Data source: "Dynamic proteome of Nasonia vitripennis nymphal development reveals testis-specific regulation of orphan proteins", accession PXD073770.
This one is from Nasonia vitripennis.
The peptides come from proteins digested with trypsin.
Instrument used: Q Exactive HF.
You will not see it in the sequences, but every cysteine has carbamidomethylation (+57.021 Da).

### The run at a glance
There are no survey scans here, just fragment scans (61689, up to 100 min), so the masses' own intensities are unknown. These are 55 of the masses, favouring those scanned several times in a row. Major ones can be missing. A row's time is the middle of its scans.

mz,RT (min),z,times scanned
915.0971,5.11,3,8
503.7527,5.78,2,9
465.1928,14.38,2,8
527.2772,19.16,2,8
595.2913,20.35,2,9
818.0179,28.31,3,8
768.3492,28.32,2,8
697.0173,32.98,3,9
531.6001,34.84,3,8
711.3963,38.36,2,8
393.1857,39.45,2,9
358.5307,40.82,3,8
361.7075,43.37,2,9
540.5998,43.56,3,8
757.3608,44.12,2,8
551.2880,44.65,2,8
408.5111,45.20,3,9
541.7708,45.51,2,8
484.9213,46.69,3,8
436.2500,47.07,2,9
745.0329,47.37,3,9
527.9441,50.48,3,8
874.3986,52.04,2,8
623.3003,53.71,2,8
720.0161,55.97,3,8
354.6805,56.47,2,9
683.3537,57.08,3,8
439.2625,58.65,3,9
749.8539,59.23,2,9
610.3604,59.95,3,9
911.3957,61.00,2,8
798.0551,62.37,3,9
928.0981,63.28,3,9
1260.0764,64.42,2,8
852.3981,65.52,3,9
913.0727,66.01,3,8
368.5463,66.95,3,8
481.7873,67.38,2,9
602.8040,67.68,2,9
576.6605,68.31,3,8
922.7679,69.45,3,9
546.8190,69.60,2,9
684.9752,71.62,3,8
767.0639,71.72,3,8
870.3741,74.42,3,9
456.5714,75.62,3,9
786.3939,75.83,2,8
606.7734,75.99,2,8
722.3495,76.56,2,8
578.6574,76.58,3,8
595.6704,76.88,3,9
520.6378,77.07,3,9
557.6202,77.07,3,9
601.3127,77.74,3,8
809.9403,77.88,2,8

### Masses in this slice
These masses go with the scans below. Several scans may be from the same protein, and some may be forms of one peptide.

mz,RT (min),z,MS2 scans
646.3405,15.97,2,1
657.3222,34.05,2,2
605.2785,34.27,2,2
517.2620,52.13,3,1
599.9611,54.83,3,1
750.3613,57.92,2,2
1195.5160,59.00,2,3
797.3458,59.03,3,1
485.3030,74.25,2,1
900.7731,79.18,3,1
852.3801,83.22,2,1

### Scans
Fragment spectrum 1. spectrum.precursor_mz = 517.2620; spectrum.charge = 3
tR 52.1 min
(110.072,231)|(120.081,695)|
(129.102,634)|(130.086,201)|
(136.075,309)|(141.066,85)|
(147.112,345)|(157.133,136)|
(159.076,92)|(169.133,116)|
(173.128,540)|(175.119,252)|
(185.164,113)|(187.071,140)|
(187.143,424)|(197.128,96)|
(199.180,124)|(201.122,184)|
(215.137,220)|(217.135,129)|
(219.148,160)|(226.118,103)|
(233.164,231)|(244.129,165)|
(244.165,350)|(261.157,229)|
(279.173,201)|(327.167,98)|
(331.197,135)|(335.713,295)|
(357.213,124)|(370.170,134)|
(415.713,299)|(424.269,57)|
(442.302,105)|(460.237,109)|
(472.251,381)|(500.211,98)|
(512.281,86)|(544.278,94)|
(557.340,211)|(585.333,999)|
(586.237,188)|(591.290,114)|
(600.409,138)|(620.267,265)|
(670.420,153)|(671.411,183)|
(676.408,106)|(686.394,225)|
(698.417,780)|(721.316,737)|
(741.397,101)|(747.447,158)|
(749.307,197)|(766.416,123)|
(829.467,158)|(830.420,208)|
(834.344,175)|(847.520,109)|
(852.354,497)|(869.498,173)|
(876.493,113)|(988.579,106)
Putative peptide: SIRDIIMTCESPK, 0.99
Protein: Ferritin (100116376, A0A7M6UVZ8)
Marked peaks:
(110.072,231) [unassigned]|(120.081,695) [unassigned]|
(129.102,634) [y1-H2O]|(130.086,201) [y1-NH3]|
(136.075,309) [unassigned]|(141.066,85) [unassigned]|
(147.112,345) [y1]|(157.133,136) [unassigned]|
(159.076,92) [unassigned]|(169.133,116) [unassigned]|
(173.128,540) [a2]|(175.119,252) [unassigned]|
(185.164,113) [unassigned]|(187.071,140) [unassigned]|
(187.143,424) [unassigned]|(197.128,96) [unassigned]|
(199.180,124) [unassigned]|(201.122,184) [b2]|
(215.137,220) [unassigned]|(217.135,129) [unassigned]|
(219.148,160) [unassigned]|(226.118,103) [unassigned]|
(233.164,231) [unassigned]|(244.129,165) [unassigned]|
(244.165,350) [y2]|(261.157,229) [unassigned]|
(279.173,201) [unassigned]|(327.167,98) [unassigned]|
(331.197,135) [y3]|(335.713,295) [unassigned]|
(357.213,124) [unassigned]|(370.170,134) [unassigned]|
(415.713,299) [unassigned]|(424.269,57) [unassigned]|
(442.302,105) [unassigned]|(460.237,109) [y4]|
(472.251,381) [b4]|(500.211,98) [unassigned]|
(512.281,86) [unassigned]|(544.278,94) [unassigned]|
(557.340,211) [a5]|(585.333,999) [b5]|
(586.237,188) [unassigned]|(591.290,114) [unassigned]|
(600.409,138) [unassigned]|(620.267,265) [y5]|
(670.420,153) [a6]|(671.411,183) [unassigned]|
(676.408,106) [unassigned]|(686.394,225) [unassigned]|
(698.417,780) [b6]|(721.316,737) [y6]|
(741.397,101) [unassigned]|(747.447,158) [unassigned]|
(749.307,197) [unassigned]|(766.416,123) [unassigned]|
(829.467,158) [unassigned]|(830.420,208) [unassigned]|
(834.344,175) [y7-H2O]|(847.520,109) [unassigned]|
(852.354,497) [y7]|(869.498,173) [unassigned]|
(876.493,113) [unassigned]|(988.579,106) [unassigned]

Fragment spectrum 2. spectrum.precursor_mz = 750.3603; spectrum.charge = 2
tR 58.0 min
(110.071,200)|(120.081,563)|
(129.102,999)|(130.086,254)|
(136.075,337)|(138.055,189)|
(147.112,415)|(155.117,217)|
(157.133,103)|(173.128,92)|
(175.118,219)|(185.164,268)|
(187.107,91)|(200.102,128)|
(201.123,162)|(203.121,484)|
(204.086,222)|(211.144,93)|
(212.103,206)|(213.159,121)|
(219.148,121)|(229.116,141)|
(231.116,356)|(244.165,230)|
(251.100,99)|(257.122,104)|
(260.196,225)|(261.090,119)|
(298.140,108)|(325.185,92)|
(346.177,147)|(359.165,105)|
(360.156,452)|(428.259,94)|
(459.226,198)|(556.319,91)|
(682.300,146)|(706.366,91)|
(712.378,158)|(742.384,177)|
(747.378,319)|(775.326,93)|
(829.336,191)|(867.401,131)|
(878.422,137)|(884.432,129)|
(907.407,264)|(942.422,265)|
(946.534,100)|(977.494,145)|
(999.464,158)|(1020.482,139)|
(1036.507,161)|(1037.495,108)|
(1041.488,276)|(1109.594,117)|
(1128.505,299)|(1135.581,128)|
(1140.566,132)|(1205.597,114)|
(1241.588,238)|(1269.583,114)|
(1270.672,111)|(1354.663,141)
Putative peptide: VMEVVIM[+15.9949]YDQEK, 0.99
Protein: RRM domain-containing protein (A0A7M7QDZ7)
Marked peaks:
(110.071,200) [unassigned]|(120.081,563) [unassigned]|
(129.102,999) [y1-H2O]|(130.086,254) [y1-NH3]|
(136.075,337) [Y immonium]|(138.055,189) [unassigned]|
(147.112,415) [y1]|(155.117,217) [unassigned]|
(157.133,103) [unassigned]|(173.128,92) [unassigned]|
(175.118,219) [unassigned]|(185.164,268) [unassigned]|
(187.107,91) [unassigned]|(200.102,128) [unassigned]|
(201.123,162) [unassigned]|(203.121,484) [a2]|
(204.086,222) [unassigned]|(211.144,93) [unassigned]|
(212.103,206) [unassigned]|(213.159,121) [unassigned]|
(219.148,121) [unassigned]|(229.116,141) [unassigned]|
(231.116,356) [b2]|(244.165,230) [unassigned]|
(251.100,99) [unassigned]|(257.122,104) [unassigned]|
(260.196,225) [unassigned]|(261.090,119) [unassigned]|
(298.140,108) [unassigned]|(325.185,92) [unassigned]|
(346.177,147) [unassigned]|(359.165,105) [unassigned]|
(360.156,452) [b3]|(428.259,94) [unassigned]|
(459.226,198) [b4]|(556.319,91) [unassigned]|
(682.300,146) [y5]|(706.366,91) [unassigned]|
(712.378,158) [unassigned]|(742.384,177) [unassigned]|
(747.378,319) [unassigned]|(775.326,93) [unassigned]|
(829.336,191) [y6]|(867.401,131) [unassigned]|
(878.422,137) [y7-CH4SO]|(884.432,129) [unassigned]|
(907.407,264) [unassigned]|(942.422,265) [y7]|
(946.534,100) [unassigned]|(977.494,145) [y8-CH4SO]|
(999.464,158) [unassigned]|(1020.482,139) [unassigned]|
(1036.507,161) [unassigned]|(1037.495,108) [unassigned]|
(1041.488,276) [y8]|(1109.594,117) [unassigned]|
(1128.505,299) [unassigned]|(1135.581,128) [unassigned]|
(1140.566,132) [y9]|(1205.597,114) [y10-CH4SO]|
(1241.588,238) [unassigned]|(1269.583,114) [unassigned]|
(1270.672,111) [unassigned]|(1354.663,141) [unassigned]
Probable second peptide in the scan: RQWNLADDELLK, 2+, precursor 750.90. Ions: y2 260.196, b7 884.432, b8 999.464, b9 1128.505, b10 1241.588, b11 1354.663

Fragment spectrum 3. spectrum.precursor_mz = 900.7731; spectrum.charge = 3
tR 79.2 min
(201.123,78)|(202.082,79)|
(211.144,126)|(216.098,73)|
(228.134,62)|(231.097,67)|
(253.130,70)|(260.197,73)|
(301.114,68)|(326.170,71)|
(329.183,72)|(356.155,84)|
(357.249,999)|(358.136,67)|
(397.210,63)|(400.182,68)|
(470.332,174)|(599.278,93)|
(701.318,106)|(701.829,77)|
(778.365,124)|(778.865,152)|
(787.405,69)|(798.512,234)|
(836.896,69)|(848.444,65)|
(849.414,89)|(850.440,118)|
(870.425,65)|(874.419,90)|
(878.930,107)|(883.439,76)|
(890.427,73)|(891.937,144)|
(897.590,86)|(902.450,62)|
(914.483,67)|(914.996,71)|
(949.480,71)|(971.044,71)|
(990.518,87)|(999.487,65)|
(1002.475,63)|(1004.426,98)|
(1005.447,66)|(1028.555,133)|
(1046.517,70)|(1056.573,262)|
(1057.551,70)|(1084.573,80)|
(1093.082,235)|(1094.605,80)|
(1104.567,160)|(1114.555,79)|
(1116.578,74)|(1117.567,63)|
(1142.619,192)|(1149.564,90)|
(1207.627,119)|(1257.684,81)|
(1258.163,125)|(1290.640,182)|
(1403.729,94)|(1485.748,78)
Putative peptide: unidentified

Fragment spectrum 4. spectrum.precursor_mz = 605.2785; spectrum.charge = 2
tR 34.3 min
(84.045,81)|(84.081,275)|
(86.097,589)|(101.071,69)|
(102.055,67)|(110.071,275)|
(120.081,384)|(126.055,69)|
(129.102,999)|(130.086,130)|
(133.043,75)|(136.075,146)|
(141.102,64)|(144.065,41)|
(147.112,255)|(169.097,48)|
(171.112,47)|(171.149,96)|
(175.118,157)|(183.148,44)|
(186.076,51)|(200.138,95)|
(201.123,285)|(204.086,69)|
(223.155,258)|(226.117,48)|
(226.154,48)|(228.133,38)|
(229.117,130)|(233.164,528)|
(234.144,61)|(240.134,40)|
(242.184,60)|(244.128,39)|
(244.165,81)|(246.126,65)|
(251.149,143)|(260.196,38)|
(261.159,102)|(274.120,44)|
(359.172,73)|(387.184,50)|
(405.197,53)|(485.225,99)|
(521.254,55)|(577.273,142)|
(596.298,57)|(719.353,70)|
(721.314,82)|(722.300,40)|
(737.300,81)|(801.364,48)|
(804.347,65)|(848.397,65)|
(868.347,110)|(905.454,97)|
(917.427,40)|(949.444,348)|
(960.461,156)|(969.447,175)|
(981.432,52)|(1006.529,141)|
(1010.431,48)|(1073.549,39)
Against scan 1, the neutral mass is about 340.22 Da lighter. The peaks in common include that scan's y1, y2 and y6.
Putative peptide: DIIM[+15.9949]TCESPK, 0.99
Protein: Ferritin (100116376, A0A7M6UVZ8)
Marked peaks:
(84.045,81) [E-H2O immonium]|(84.081,275) [K-NH3 immonium]|
(86.097,589) [L/I immonium]|(101.071,69) [unassigned]|
(102.055,67) [E immonium]|(110.071,275) [unassigned]|
(120.081,384) [unassigned]|(126.055,69) [unassigned]|
(129.102,999) [y1-H2O]|(130.086,130) [y1-NH3]|
(133.043,75) [C(cam) immonium]|(136.075,146) [unassigned]|
(141.102,64) [unassigned]|(144.065,41) [unassigned]|
(147.112,255) [y1]|(169.097,48) [unassigned]|
(171.112,47) [unassigned]|(171.149,96) [unassigned]|
(175.118,157) [unassigned]|(183.148,44) [unassigned]|
(186.076,51) [unassigned]|(200.138,95) [unassigned]|
(201.123,285) [a2]|(204.086,69) [unassigned]|
(223.155,258) [unassigned]|(226.117,48) [unassigned]|
(226.154,48) [y2-H2O]|(228.133,38) [unassigned]|
(229.117,130) [b2]|(233.164,528) [unassigned]|
(234.144,61) [unassigned]|(240.134,40) [unassigned]|
(242.184,60) [unassigned]|(244.128,39) [unassigned]|
(244.165,81) [y2]|(246.126,65) [unassigned]|
(251.149,143) [unassigned]|(260.196,38) [unassigned]|
(261.159,102) [unassigned]|(274.120,44) [unassigned]|
(359.172,73) [unassigned]|(387.184,50) [unassigned]|
(405.197,53) [unassigned]|(485.225,99) [unassigned]|
(521.254,55) [unassigned]|(577.273,142) [unassigned]|
(596.298,57) [unassigned]|(719.353,70) [unassigned]|
(721.314,82) [y6]|(722.300,40) [unassigned]|
(737.300,81) [unassigned]|(801.364,48) [unassigned]|
(804.347,65) [y7-CH4SO]|(848.397,65) [unassigned]|
(868.347,110) [y7]|(905.454,97) [unassigned]|
(917.427,40) [unassigned]|(949.444,348) [unassigned]|
(960.461,156) [unassigned]|(969.447,175) [unassigned]|
(981.432,52) [y8]|(1006.529,141) [unassigned]|
(1010.431,48) [unassigned]|(1073.549,39) [unassigned]
Probable second peptide in the scan: FITENTVEEK, 2+, precursor 605.30. Ions: b2 261.159, y3 405.197, y6 719.353, y7 848.397, y8 949.444

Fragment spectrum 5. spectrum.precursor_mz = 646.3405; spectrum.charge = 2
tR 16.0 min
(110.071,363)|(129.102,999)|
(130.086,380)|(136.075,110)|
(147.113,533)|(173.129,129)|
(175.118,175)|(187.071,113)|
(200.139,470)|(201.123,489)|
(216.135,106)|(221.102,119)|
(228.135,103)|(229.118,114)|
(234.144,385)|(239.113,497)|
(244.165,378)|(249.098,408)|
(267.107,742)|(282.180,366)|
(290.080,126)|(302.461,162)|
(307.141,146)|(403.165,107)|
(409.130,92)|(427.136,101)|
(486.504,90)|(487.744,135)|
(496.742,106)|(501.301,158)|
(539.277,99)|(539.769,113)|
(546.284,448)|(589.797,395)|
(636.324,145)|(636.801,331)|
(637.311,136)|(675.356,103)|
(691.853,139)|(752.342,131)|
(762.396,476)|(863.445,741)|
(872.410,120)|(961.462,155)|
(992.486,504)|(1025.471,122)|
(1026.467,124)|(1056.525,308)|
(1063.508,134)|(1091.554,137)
Putative peptide: LSVETSSSPEKK, 0.99
Protein: Golgi resident protein GCP60 (100121026, A0A7M7G640)
Marked peaks:
(110.071,363) [unassigned]|(129.102,999) [y1-H2O]|
(130.086,380) [y1-NH3]|(136.075,110) [unassigned]|
(147.113,533) [y1]|(173.129,129) [a2]|
(175.118,175) [unassigned]|(187.071,113) [unassigned]|
(200.139,470) [unassigned]|(201.123,489) [b2]|
(216.135,106) [unassigned]|(221.102,119) [unassigned]|
(228.135,103) [unassigned]|(229.118,114) [unassigned]|
(234.144,385) [unassigned]|(239.113,497) [unassigned]|
(244.165,378) [unassigned]|(249.098,408) [unassigned]|
(267.107,742) [unassigned]|(282.180,366) [b3-H2O]|
(290.080,126) [unassigned]|(302.461,162) [unassigned]|
(307.141,146) [unassigned]|(403.165,107) [unassigned]|
(409.130,92) [unassigned]|(427.136,101) [unassigned]|
(486.504,90) [unassigned]|(487.744,135) [y9-H2O^2+]|
(496.742,106) [y9^2+]|(501.301,158) [y4]|
(539.277,99) [unassigned]|(539.769,113) [unassigned]|
(546.284,448) [y10^2+]|(589.797,395) [y11^2+]|
(636.324,145) [unassigned]|(636.801,331) [unassigned]|
(637.311,136) [unassigned]|(675.356,103) [unassigned]|
(691.853,139) [unassigned]|(752.342,131) [unassigned]|
(762.396,476) [y7]|(863.445,741) [y8]|
(872.410,120) [unassigned]|(961.462,155) [unassigned]|
(992.486,504) [y9]|(1025.471,122) [unassigned]|
(1026.467,124) [unassigned]|(1056.525,308) [unassigned]|
(1063.508,134) [unassigned]|(1091.554,137) [y10]

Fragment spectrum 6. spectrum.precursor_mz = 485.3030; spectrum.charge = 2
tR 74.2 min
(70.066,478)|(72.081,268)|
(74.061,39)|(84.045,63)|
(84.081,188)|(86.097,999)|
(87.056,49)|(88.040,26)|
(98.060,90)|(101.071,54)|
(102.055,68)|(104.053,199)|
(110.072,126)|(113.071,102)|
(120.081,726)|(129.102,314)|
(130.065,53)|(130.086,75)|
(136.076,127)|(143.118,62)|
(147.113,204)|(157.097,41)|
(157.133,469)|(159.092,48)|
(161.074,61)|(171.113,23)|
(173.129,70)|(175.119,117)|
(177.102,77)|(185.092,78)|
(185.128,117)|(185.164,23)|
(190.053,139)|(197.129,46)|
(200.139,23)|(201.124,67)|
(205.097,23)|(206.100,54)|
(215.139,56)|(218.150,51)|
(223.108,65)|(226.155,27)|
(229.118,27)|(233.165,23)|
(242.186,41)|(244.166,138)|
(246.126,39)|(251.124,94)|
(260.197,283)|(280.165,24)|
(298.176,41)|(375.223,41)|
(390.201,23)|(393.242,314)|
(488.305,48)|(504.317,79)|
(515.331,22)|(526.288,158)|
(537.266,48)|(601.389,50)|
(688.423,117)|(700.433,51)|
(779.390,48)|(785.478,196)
Putative peptide: AIPSLLDLK, 0.99
Protein: YLP motif-containing protein 1 (A0A7M7TAG9)
Marked peaks:
(70.066,478) [P immonium]|(72.081,268) [unassigned]|
(74.061,39) [unassigned]|(84.045,63) [unassigned]|
(84.081,188) [K-NH3 immonium]|(86.097,999) [L/I immonium]|
(87.056,49) [unassigned]|(88.040,26) [D immonium]|
(98.060,90) [unassigned]|(101.071,54) [unassigned]|
(102.055,68) [unassigned]|(104.053,199) [unassigned]|
(110.072,126) [unassigned]|(113.071,102) [unassigned]|
(120.081,726) [unassigned]|(129.102,314) [y1-H2O]|
(130.065,53) [unassigned]|(130.086,75) [y1-NH3]|
(136.076,127) [unassigned]|(143.118,62) [unassigned]|
(147.113,204) [y1]|(157.097,41) [PS-CO internal]|
(157.133,469) [a2]|(159.092,48) [unassigned]|
(161.074,61) [unassigned]|(171.113,23) [unassigned]|
(173.129,70) [SL-CO internal]|(175.119,117) [unassigned]|
(177.102,77) [unassigned]|(185.092,78) [PS internal]|
(185.128,117) [b2]|(185.164,23) [unassigned]|
(190.053,139) [unassigned]|(197.129,46) [unassigned]|
(200.139,23) [unassigned]|(201.124,67) [SL internal]|
(205.097,23) [unassigned]|(206.100,54) [unassigned]|
(215.139,56) [unassigned]|(218.150,51) [unassigned]|
(223.108,65) [unassigned]|(226.155,27) [unassigned]|
(229.118,27) [LD internal]|(233.165,23) [unassigned]|
(242.186,41) [y2-H2O]|(244.166,138) [unassigned]|
(246.126,39) [unassigned]|(251.124,94) [unassigned]|
(260.197,283) [y2]|(280.165,24) [IPS-H2O internal]|
(298.176,41) [IPS internal]|(375.223,41) [y3]|
(390.201,23) [unassigned]|(393.242,314) [y7^2+]|
(488.305,48) [y4]|(504.317,79) [unassigned]|
(515.331,22) [unassigned]|(526.288,158) [PSLLD internal]|
(537.266,48) [unassigned]|(601.389,50) [y5]|
(688.423,117) [y6]|(700.433,51) [unassigned]|
(779.390,48) [unassigned]|(785.478,196) [y7]

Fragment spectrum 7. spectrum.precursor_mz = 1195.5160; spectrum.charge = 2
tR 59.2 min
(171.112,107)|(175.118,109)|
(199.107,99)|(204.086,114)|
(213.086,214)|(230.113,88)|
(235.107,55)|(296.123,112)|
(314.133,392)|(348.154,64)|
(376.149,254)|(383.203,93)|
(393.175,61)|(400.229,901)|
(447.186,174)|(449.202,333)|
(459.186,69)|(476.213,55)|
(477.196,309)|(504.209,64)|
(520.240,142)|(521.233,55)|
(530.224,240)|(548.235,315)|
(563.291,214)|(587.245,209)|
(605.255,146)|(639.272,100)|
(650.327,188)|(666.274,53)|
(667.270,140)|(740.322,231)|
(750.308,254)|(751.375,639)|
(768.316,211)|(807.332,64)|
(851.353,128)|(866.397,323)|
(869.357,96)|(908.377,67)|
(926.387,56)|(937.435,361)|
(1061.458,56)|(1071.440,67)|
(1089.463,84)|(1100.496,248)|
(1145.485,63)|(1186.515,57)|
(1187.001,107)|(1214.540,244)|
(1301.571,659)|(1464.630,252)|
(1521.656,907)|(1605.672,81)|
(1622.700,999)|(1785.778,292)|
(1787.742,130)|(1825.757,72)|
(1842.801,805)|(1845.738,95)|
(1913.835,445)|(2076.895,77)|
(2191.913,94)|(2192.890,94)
Putative peptide: TPDYAGYTGYSNYADTSYPQR, 0.99
Protein: RRM domain-containing protein (A0A7M7QDZ7)
Marked peaks:
(171.112,107) [a2]|(175.118,109) [y1]|
(199.107,99) [b2]|(204.086,114) [unassigned]|
(213.086,214) [PD internal]|(230.113,88) [unassigned]|
(235.107,55) [YA internal]|(296.123,112) [b3-H2O]|
(314.133,392) [b3]|(348.154,64) [SYP internal]|
(376.149,254) [PDY internal]|(383.203,93) [y3-NH3]|
(393.175,61) [AGYT internal]|(400.229,901) [y3]|
(447.186,174) [PDYA internal]|(449.202,333) [a4]|
(459.186,69) [b4-H2O]|(476.213,55) [SYPQ internal]|
(477.196,309) [b4]|(504.209,64) [PDYAG internal]|
(520.240,142) [a5]|(521.233,55) [unassigned]|
(530.224,240) [b5-H2O]|(548.235,315) [b5]|
(563.291,214) [y4]|(587.245,209) [b6-H2O]|
(605.255,146) [b6]|(639.272,100) [unassigned]|
(650.327,188) [y5]|(666.274,53) [unassigned]|
(667.270,140) [PDYAGY internal]|(740.322,231) [a7]|
(750.308,254) [b7-H2O]|(751.375,639) [y6]|
(768.316,211) [b7]|(807.332,64) [unassigned]|
(851.353,128) [b8-H2O]|(866.397,323) [y7]|
(869.357,96) [b8]|(908.377,67) [b9-H2O]|
(926.387,56) [b9]|(937.435,361) [y8]|
(1061.458,56) [unassigned]|(1071.440,67) [b10-H2O]|
(1089.463,84) [unassigned]|(1100.496,248) [y9]|
(1145.485,63) [unassigned]|(1186.515,57) [p-H2O^2+]|
(1187.001,107) [p-NH3^2+]|(1214.540,244) [y10]|
(1301.571,659) [y11]|(1464.630,252) [y12]|
(1521.656,907) [y13]|(1605.672,81) [y14-NH3]|
(1622.700,999) [y14]|(1785.778,292) [y15]|
(1787.742,130) [unassigned]|(1825.757,72) [y16-NH3]|
(1842.801,805) [y16]|(1845.738,95) [unassigned]|
(1913.835,445) [y17]|(2076.895,77) [y18]|
(2191.913,94) [y19]|(2192.890,94) [unassigned]

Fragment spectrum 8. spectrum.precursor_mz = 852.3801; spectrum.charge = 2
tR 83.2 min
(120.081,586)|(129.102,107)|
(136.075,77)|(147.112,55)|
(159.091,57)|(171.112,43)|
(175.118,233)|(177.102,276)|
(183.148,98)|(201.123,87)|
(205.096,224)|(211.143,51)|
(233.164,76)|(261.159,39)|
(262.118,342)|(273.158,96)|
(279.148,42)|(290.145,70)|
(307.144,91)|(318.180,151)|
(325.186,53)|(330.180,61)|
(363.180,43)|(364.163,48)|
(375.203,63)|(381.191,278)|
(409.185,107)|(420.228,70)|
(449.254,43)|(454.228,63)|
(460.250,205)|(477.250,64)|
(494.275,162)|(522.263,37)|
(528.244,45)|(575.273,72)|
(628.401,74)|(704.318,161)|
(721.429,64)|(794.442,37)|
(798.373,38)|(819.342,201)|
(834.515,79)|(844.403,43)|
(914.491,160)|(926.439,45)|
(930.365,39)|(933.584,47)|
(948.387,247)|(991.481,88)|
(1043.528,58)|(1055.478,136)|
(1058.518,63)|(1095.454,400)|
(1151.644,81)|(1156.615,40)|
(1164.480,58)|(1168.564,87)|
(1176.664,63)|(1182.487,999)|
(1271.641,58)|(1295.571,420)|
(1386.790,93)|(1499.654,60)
Putative peptide: GFGFLSFEDEDAVDR, 0.99
Protein: RRM domain-containing protein (A0A7M7QDZ7)
Marked peaks:
(120.081,586) [F immonium]|(129.102,107) [unassigned]|
(136.075,77) [unassigned]|(147.112,55) [unassigned]|
(159.091,57) [unassigned]|(171.112,43) [AV internal]|
(175.118,233) [y1]|(177.102,276) [a2]|
(183.148,98) [unassigned]|(201.123,87) [LS internal]|
(205.096,224) [b2]|(211.143,51) [unassigned]|
(233.164,76) [FL-CO internal]|(261.159,39) [FL internal]|
(262.118,342) [b3]|(273.158,96) [unassigned]|
(279.148,42) [unassigned]|(290.145,70) [y2]|
(307.144,91) [unassigned]|(318.180,151) [GFL internal]|
(325.186,53) [unassigned]|(330.180,61) [unassigned]|
(363.180,43) [unassigned]|(364.163,48) [unassigned]|
(375.203,63) [unassigned]|(381.191,278) [a4]|
(409.185,107) [b4]|(420.228,70) [unassigned]|
(449.254,43) [unassigned]|(454.228,63) [unassigned]|
(460.250,205) [y4]|(477.250,64) [unassigned]|
(494.275,162) [unassigned]|(522.263,37) [unassigned]|
(528.244,45) [unassigned]|(575.273,72) [y5]|
(628.401,74) [unassigned]|(704.318,161) [y6]|
(721.429,64) [unassigned]|(794.442,37) [unassigned]|
(798.373,38) [unassigned]|(819.342,201) [y7]|
(834.515,79) [unassigned]|(844.403,43) [unassigned]|
(914.491,160) [unassigned]|(926.439,45) [unassigned]|
(930.365,39) [unassigned]|(933.584,47) [unassigned]|
(948.387,247) [y8]|(991.481,88) [unassigned]|
(1043.528,58) [unassigned]|(1055.478,136) [unassigned]|
(1058.518,63) [unassigned]|(1095.454,400) [y9]|
(1151.644,81) [unassigned]|(1156.615,40) [unassigned]|
(1164.480,58) [y10-H2O]|(1168.564,87) [unassigned]|
(1176.664,63) [unassigned]|(1182.487,999) [y10]|
(1271.641,58) [unassigned]|(1295.571,420) [y11]|
(1386.790,93) [unassigned]|(1499.654,60) [y13]

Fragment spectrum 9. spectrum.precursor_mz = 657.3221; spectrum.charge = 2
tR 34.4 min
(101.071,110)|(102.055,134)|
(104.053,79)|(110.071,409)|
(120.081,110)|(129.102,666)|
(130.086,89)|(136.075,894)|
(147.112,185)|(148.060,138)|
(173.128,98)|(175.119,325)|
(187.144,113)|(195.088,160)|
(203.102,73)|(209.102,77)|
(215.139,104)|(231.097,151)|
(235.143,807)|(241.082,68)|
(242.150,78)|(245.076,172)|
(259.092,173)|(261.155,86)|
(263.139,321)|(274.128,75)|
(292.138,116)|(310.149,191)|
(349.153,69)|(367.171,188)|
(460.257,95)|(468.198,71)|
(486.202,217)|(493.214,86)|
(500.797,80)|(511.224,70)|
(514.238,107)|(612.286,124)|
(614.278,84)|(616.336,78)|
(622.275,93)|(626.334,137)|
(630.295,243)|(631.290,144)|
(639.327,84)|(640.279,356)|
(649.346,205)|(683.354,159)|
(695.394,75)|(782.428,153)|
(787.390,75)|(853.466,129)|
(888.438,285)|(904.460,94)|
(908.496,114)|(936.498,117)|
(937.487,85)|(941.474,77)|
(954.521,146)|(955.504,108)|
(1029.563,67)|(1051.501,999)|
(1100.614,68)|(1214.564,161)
Putative peptide: VYYTRPGVTEE, 0.99
Protein: Golgi resident protein GCP60 (100121026, A0A7M7G640)
Marked peaks:
(101.071,110) [unassigned]|(102.055,134) [E immonium]|
(104.053,79) [unassigned]|(110.071,409) [unassigned]|
(120.081,110) [unassigned]|(129.102,666) [unassigned]|
(130.086,89) [unassigned]|(136.075,894) [Y immonium]|
(147.112,185) [unassigned]|(148.060,138) [y1]|
(173.128,98) [unassigned]|(175.119,325) [unassigned]|
(187.144,113) [unassigned]|(195.088,160) [unassigned]|
(203.102,73) [unassigned]|(209.102,77) [unassigned]|
(215.139,104) [unassigned]|(231.097,151) [unassigned]|
(235.143,807) [a2]|(241.082,68) [unassigned]|
(242.150,78) [unassigned]|(245.076,172) [unassigned]|
(259.092,173) [y2-H2O]|(261.155,86) [unassigned]|
(263.139,321) [b2]|(274.128,75) [unassigned]|
(292.138,116) [unassigned]|(310.149,191) [unassigned]|
(349.153,69) [unassigned]|(367.171,188) [unassigned]|
(460.257,95) [unassigned]|(468.198,71) [unassigned]|
(486.202,217) [unassigned]|(493.214,86) [unassigned]|
(500.797,80) [unassigned]|(511.224,70) [unassigned]|
(514.238,107) [unassigned]|(612.286,124) [unassigned]|
(614.278,84) [unassigned]|(616.336,78) [unassigned]|
(622.275,93) [unassigned]|(626.334,137) [unassigned]|
(630.295,243) [unassigned]|(631.290,144) [y6]|
(639.327,84) [unassigned]|(640.279,356) [unassigned]|
(649.346,205) [unassigned]|(683.354,159) [b5]|
(695.394,75) [unassigned]|(782.428,153) [unassigned]|
(787.390,75) [y7]|(853.466,129) [unassigned]|
(888.438,285) [y8]|(904.460,94) [unassigned]|
(908.496,114) [a8]|(936.498,117) [b8]|
(937.487,85) [unassigned]|(941.474,77) [unassigned]|
(954.521,146) [unassigned]|(955.504,108) [unassigned]|
(1029.563,67) [unassigned]|(1051.501,999) [y9]|
(1100.614,68) [unassigned]|(1214.564,161) [y10]

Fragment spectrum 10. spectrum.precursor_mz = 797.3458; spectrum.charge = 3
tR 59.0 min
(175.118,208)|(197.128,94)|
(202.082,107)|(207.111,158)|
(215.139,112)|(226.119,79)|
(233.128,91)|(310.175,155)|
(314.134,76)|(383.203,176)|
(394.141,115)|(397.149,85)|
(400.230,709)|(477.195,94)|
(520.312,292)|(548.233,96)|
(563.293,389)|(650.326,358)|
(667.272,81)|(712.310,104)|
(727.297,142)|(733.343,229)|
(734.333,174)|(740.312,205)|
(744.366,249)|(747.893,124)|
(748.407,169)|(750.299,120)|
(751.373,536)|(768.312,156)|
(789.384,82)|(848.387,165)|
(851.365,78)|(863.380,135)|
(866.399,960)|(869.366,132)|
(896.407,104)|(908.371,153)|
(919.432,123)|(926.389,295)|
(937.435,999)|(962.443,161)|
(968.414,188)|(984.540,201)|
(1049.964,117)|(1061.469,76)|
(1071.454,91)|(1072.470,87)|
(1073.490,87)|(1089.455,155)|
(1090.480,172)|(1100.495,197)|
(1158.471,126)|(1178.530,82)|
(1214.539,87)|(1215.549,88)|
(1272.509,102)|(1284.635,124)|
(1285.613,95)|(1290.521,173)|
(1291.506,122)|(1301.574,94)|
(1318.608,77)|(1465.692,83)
Same neutral mass as scan 7, at another charge and at about the same time. Recurring here: scan 7's y4, y5, y6, y7, y8, y9, y10 and y11.
Putative peptide: TPDYAGYTGYSNYADTSYPQR, 0.99
Protein: RRM domain-containing protein (A0A7M7QDZ7)
Marked peaks:
(175.118,208) [y1]|(197.128,94) [unassigned]|
(202.082,107) [SN internal]|(207.111,158) [unassigned]|
(215.139,112) [unassigned]|(226.119,79) [PQ internal]|
(233.128,91) [unassigned]|(310.175,155) [unassigned]|
(314.134,76) [b3]|(383.203,176) [y3-NH3]|
(394.141,115) [unassigned]|(397.149,85) [unassigned]|
(400.230,709) [y3]|(477.195,94) [b4]|
(520.312,292) [unassigned]|(548.233,96) [b5]|
(563.293,389) [y4]|(650.326,358) [y5]|
(667.272,81) [PDYAGY internal]|(712.310,104) [unassigned]|
(727.297,142) [unassigned]|(733.343,229) [unassigned]|
(734.333,174) [unassigned]|(740.312,205) [unassigned]|
(744.366,249) [unassigned]|(747.893,124) [unassigned]|
(748.407,169) [unassigned]|(750.299,120) [unassigned]|
(751.373,536) [y6]|(768.312,156) [b7]|
(789.384,82) [unassigned]|(848.387,165) [y7-H2O]|
(851.365,78) [unassigned]|(863.380,135) [unassigned]|
(866.399,960) [y7]|(869.366,132) [b8]|
(896.407,104) [unassigned]|(908.371,153) [b9-H2O]|
(919.432,123) [y8-H2O]|(926.389,295) [b9]|
(937.435,999) [y8]|(962.443,161) [unassigned]|
(968.414,188) [unassigned]|(984.540,201) [unassigned]|
(1049.964,117) [unassigned]|(1061.469,76) [unassigned]|
(1071.454,91) [unassigned]|(1072.470,87) [unassigned]|
(1073.490,87) [unassigned]|(1089.455,155) [b10]|
(1090.480,172) [unassigned]|(1100.495,197) [y9]|
(1158.471,126) [b11-H2O]|(1178.530,82) [unassigned]|
(1214.539,87) [y10]|(1215.549,88) [y10 13C]|
(1272.509,102) [b12-H2O]|(1284.635,124) [unassigned]|
(1285.613,95) [unassigned]|(1290.521,173) [b12]|
(1291.506,122) [unassigned]|(1301.574,94) [y11]|
(1318.608,77) [unassigned]|(1465.692,83) [unassigned]

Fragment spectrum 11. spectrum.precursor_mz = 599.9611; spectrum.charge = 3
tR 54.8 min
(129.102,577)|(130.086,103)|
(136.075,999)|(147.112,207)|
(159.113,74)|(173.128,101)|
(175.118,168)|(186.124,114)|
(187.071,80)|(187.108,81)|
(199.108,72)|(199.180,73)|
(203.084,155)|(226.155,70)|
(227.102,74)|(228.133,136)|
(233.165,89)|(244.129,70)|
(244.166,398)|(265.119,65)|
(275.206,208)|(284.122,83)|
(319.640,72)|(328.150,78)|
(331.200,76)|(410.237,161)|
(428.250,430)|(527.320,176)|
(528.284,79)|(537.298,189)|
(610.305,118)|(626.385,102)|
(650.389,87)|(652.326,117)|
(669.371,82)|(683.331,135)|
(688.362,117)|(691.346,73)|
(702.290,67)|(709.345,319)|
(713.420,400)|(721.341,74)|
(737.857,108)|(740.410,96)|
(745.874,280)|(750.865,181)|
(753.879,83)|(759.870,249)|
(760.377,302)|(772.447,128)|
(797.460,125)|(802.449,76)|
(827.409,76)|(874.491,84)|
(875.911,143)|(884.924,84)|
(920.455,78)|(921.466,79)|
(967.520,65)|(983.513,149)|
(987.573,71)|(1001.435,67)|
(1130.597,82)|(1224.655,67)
Putative peptide: MM[+15.9949]ASHGALGEFLFDKK, 0.45; else M[+15.9949]MASHGALGEFLFDKK, 0.45
Protein: Ferritin (100116376, A0A7M6UVZ8)
Marked peaks, taking the likeliest candidate:
(129.102,577) [y1-H2O]|(130.086,103) [y1-NH3]|
(136.075,999) [unassigned]|(147.112,207) [y1]|
(159.113,74) [unassigned]|(173.128,101) [unassigned]|
(175.118,168) [unassigned]|(186.124,114) [unassigned]|
(187.071,80) [unassigned]|(187.108,81) [y3-NH3^2+]|
(199.108,72) [unassigned]|(199.180,73) [unassigned]|
(203.084,155) [unassigned]|(226.155,70) [unassigned]|
(227.102,74) [unassigned]|(228.133,136) [unassigned]|
(233.165,89) [unassigned]|(244.129,70) [unassigned]|
(244.166,398) [unassigned]|(265.119,65) [unassigned]|
(275.206,208) [y2]|(284.122,83) [unassigned]|
(319.640,72) [unassigned]|(328.150,78) [unassigned]|
(331.200,76) [unassigned]|(410.237,161) [unassigned]|
(428.250,430) [unassigned]|(527.320,176) [unassigned]|
(528.284,79) [unassigned]|(537.298,189) [y4]|
(610.305,118) [unassigned]|(626.385,102) [unassigned]|
(650.389,87) [y5]|(652.326,117) [unassigned]|
(669.371,82) [unassigned]|(683.331,135) [unassigned]|
(688.362,117) [unassigned]|(691.346,73) [unassigned]|
(702.290,67) [unassigned]|(709.345,319) [unassigned]|
(713.420,400) [unassigned]|(721.341,74) [unassigned]|
(737.857,108) [unassigned]|(740.410,96) [unassigned]|
(745.874,280) [unassigned]|(750.865,181) [unassigned]|
(753.879,83) [unassigned]|(759.870,249) [unassigned]|
(760.377,302) [unassigned]|(772.447,128) [unassigned]|
(797.460,125) [y6]|(802.449,76) [unassigned]|
(827.409,76) [unassigned]|(874.491,84) [unassigned]|
(875.911,143) [unassigned]|(884.924,84) [unassigned]|
(920.455,78) [unassigned]|(921.466,79) [unassigned]|
(967.520,65) [unassigned]|(983.513,149) [y8]|
(987.573,71) [unassigned]|(1001.435,67) [b10]|
(1130.597,82) [unassigned]|(1224.655,67) [y11]

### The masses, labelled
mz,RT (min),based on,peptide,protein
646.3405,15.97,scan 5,LSVETSSSPEKK,Golgi resident protein GCP60 (A0A7M7G640)
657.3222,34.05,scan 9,VYYTRPGVTEE,Golgi resident protein GCP60 (A0A7M7G640)
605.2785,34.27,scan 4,DIIM[+15.9949]TCESPK,Ferritin (A0A7M6UVZ8)
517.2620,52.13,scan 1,SIRDIIMTCESPK,Ferritin (A0A7M6UVZ8)
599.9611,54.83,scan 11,MM[+15.9949]ASHGALGEFLFDKK (site uncertain),Ferritin (A0A7M6UVZ8)
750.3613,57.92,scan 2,VMEVVIM[+15.9949]YDQEK,RRM domain-containing protein (A0A7M7QDZ7)
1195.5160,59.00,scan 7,TPDYAGYTGYSNYADTSYPQR,RRM domain-containing protein (A0A7M7QDZ7)
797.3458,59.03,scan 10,TPDYAGYTGYSNYADTSYPQR,RRM domain-containing protein (A0A7M7QDZ7)
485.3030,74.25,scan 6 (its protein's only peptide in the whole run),AIPSLLDLK,YLP motif-containing protein 1 (A0A7M7TAG9) (rests on one peptide)
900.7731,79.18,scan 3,no label,-
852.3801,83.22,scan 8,GFGFLSFEDEDAVDR,RRM domain-containing protein (A0A7M7QDZ7)

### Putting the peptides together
- Scans 1, 4 and 11: 3 peptides of Ferritin (100116376, A0A7M6UVZ8). These scans cover residues 144-156 and 194-209 of its 215 residues.
- Scans 2, 7, 8 and 10: 3 peptides of RRM domain-containing protein (A0A7M7QDZ7). These scans cover residues 129-140, 145-159 and 393-413 of its 481 residues.
- Scans 5 and 9: 2 peptides of Golgi resident protein GCP60 (100121026, A0A7M7G640). These scans cover residues 19-30 and 461-471 of its 471 residues.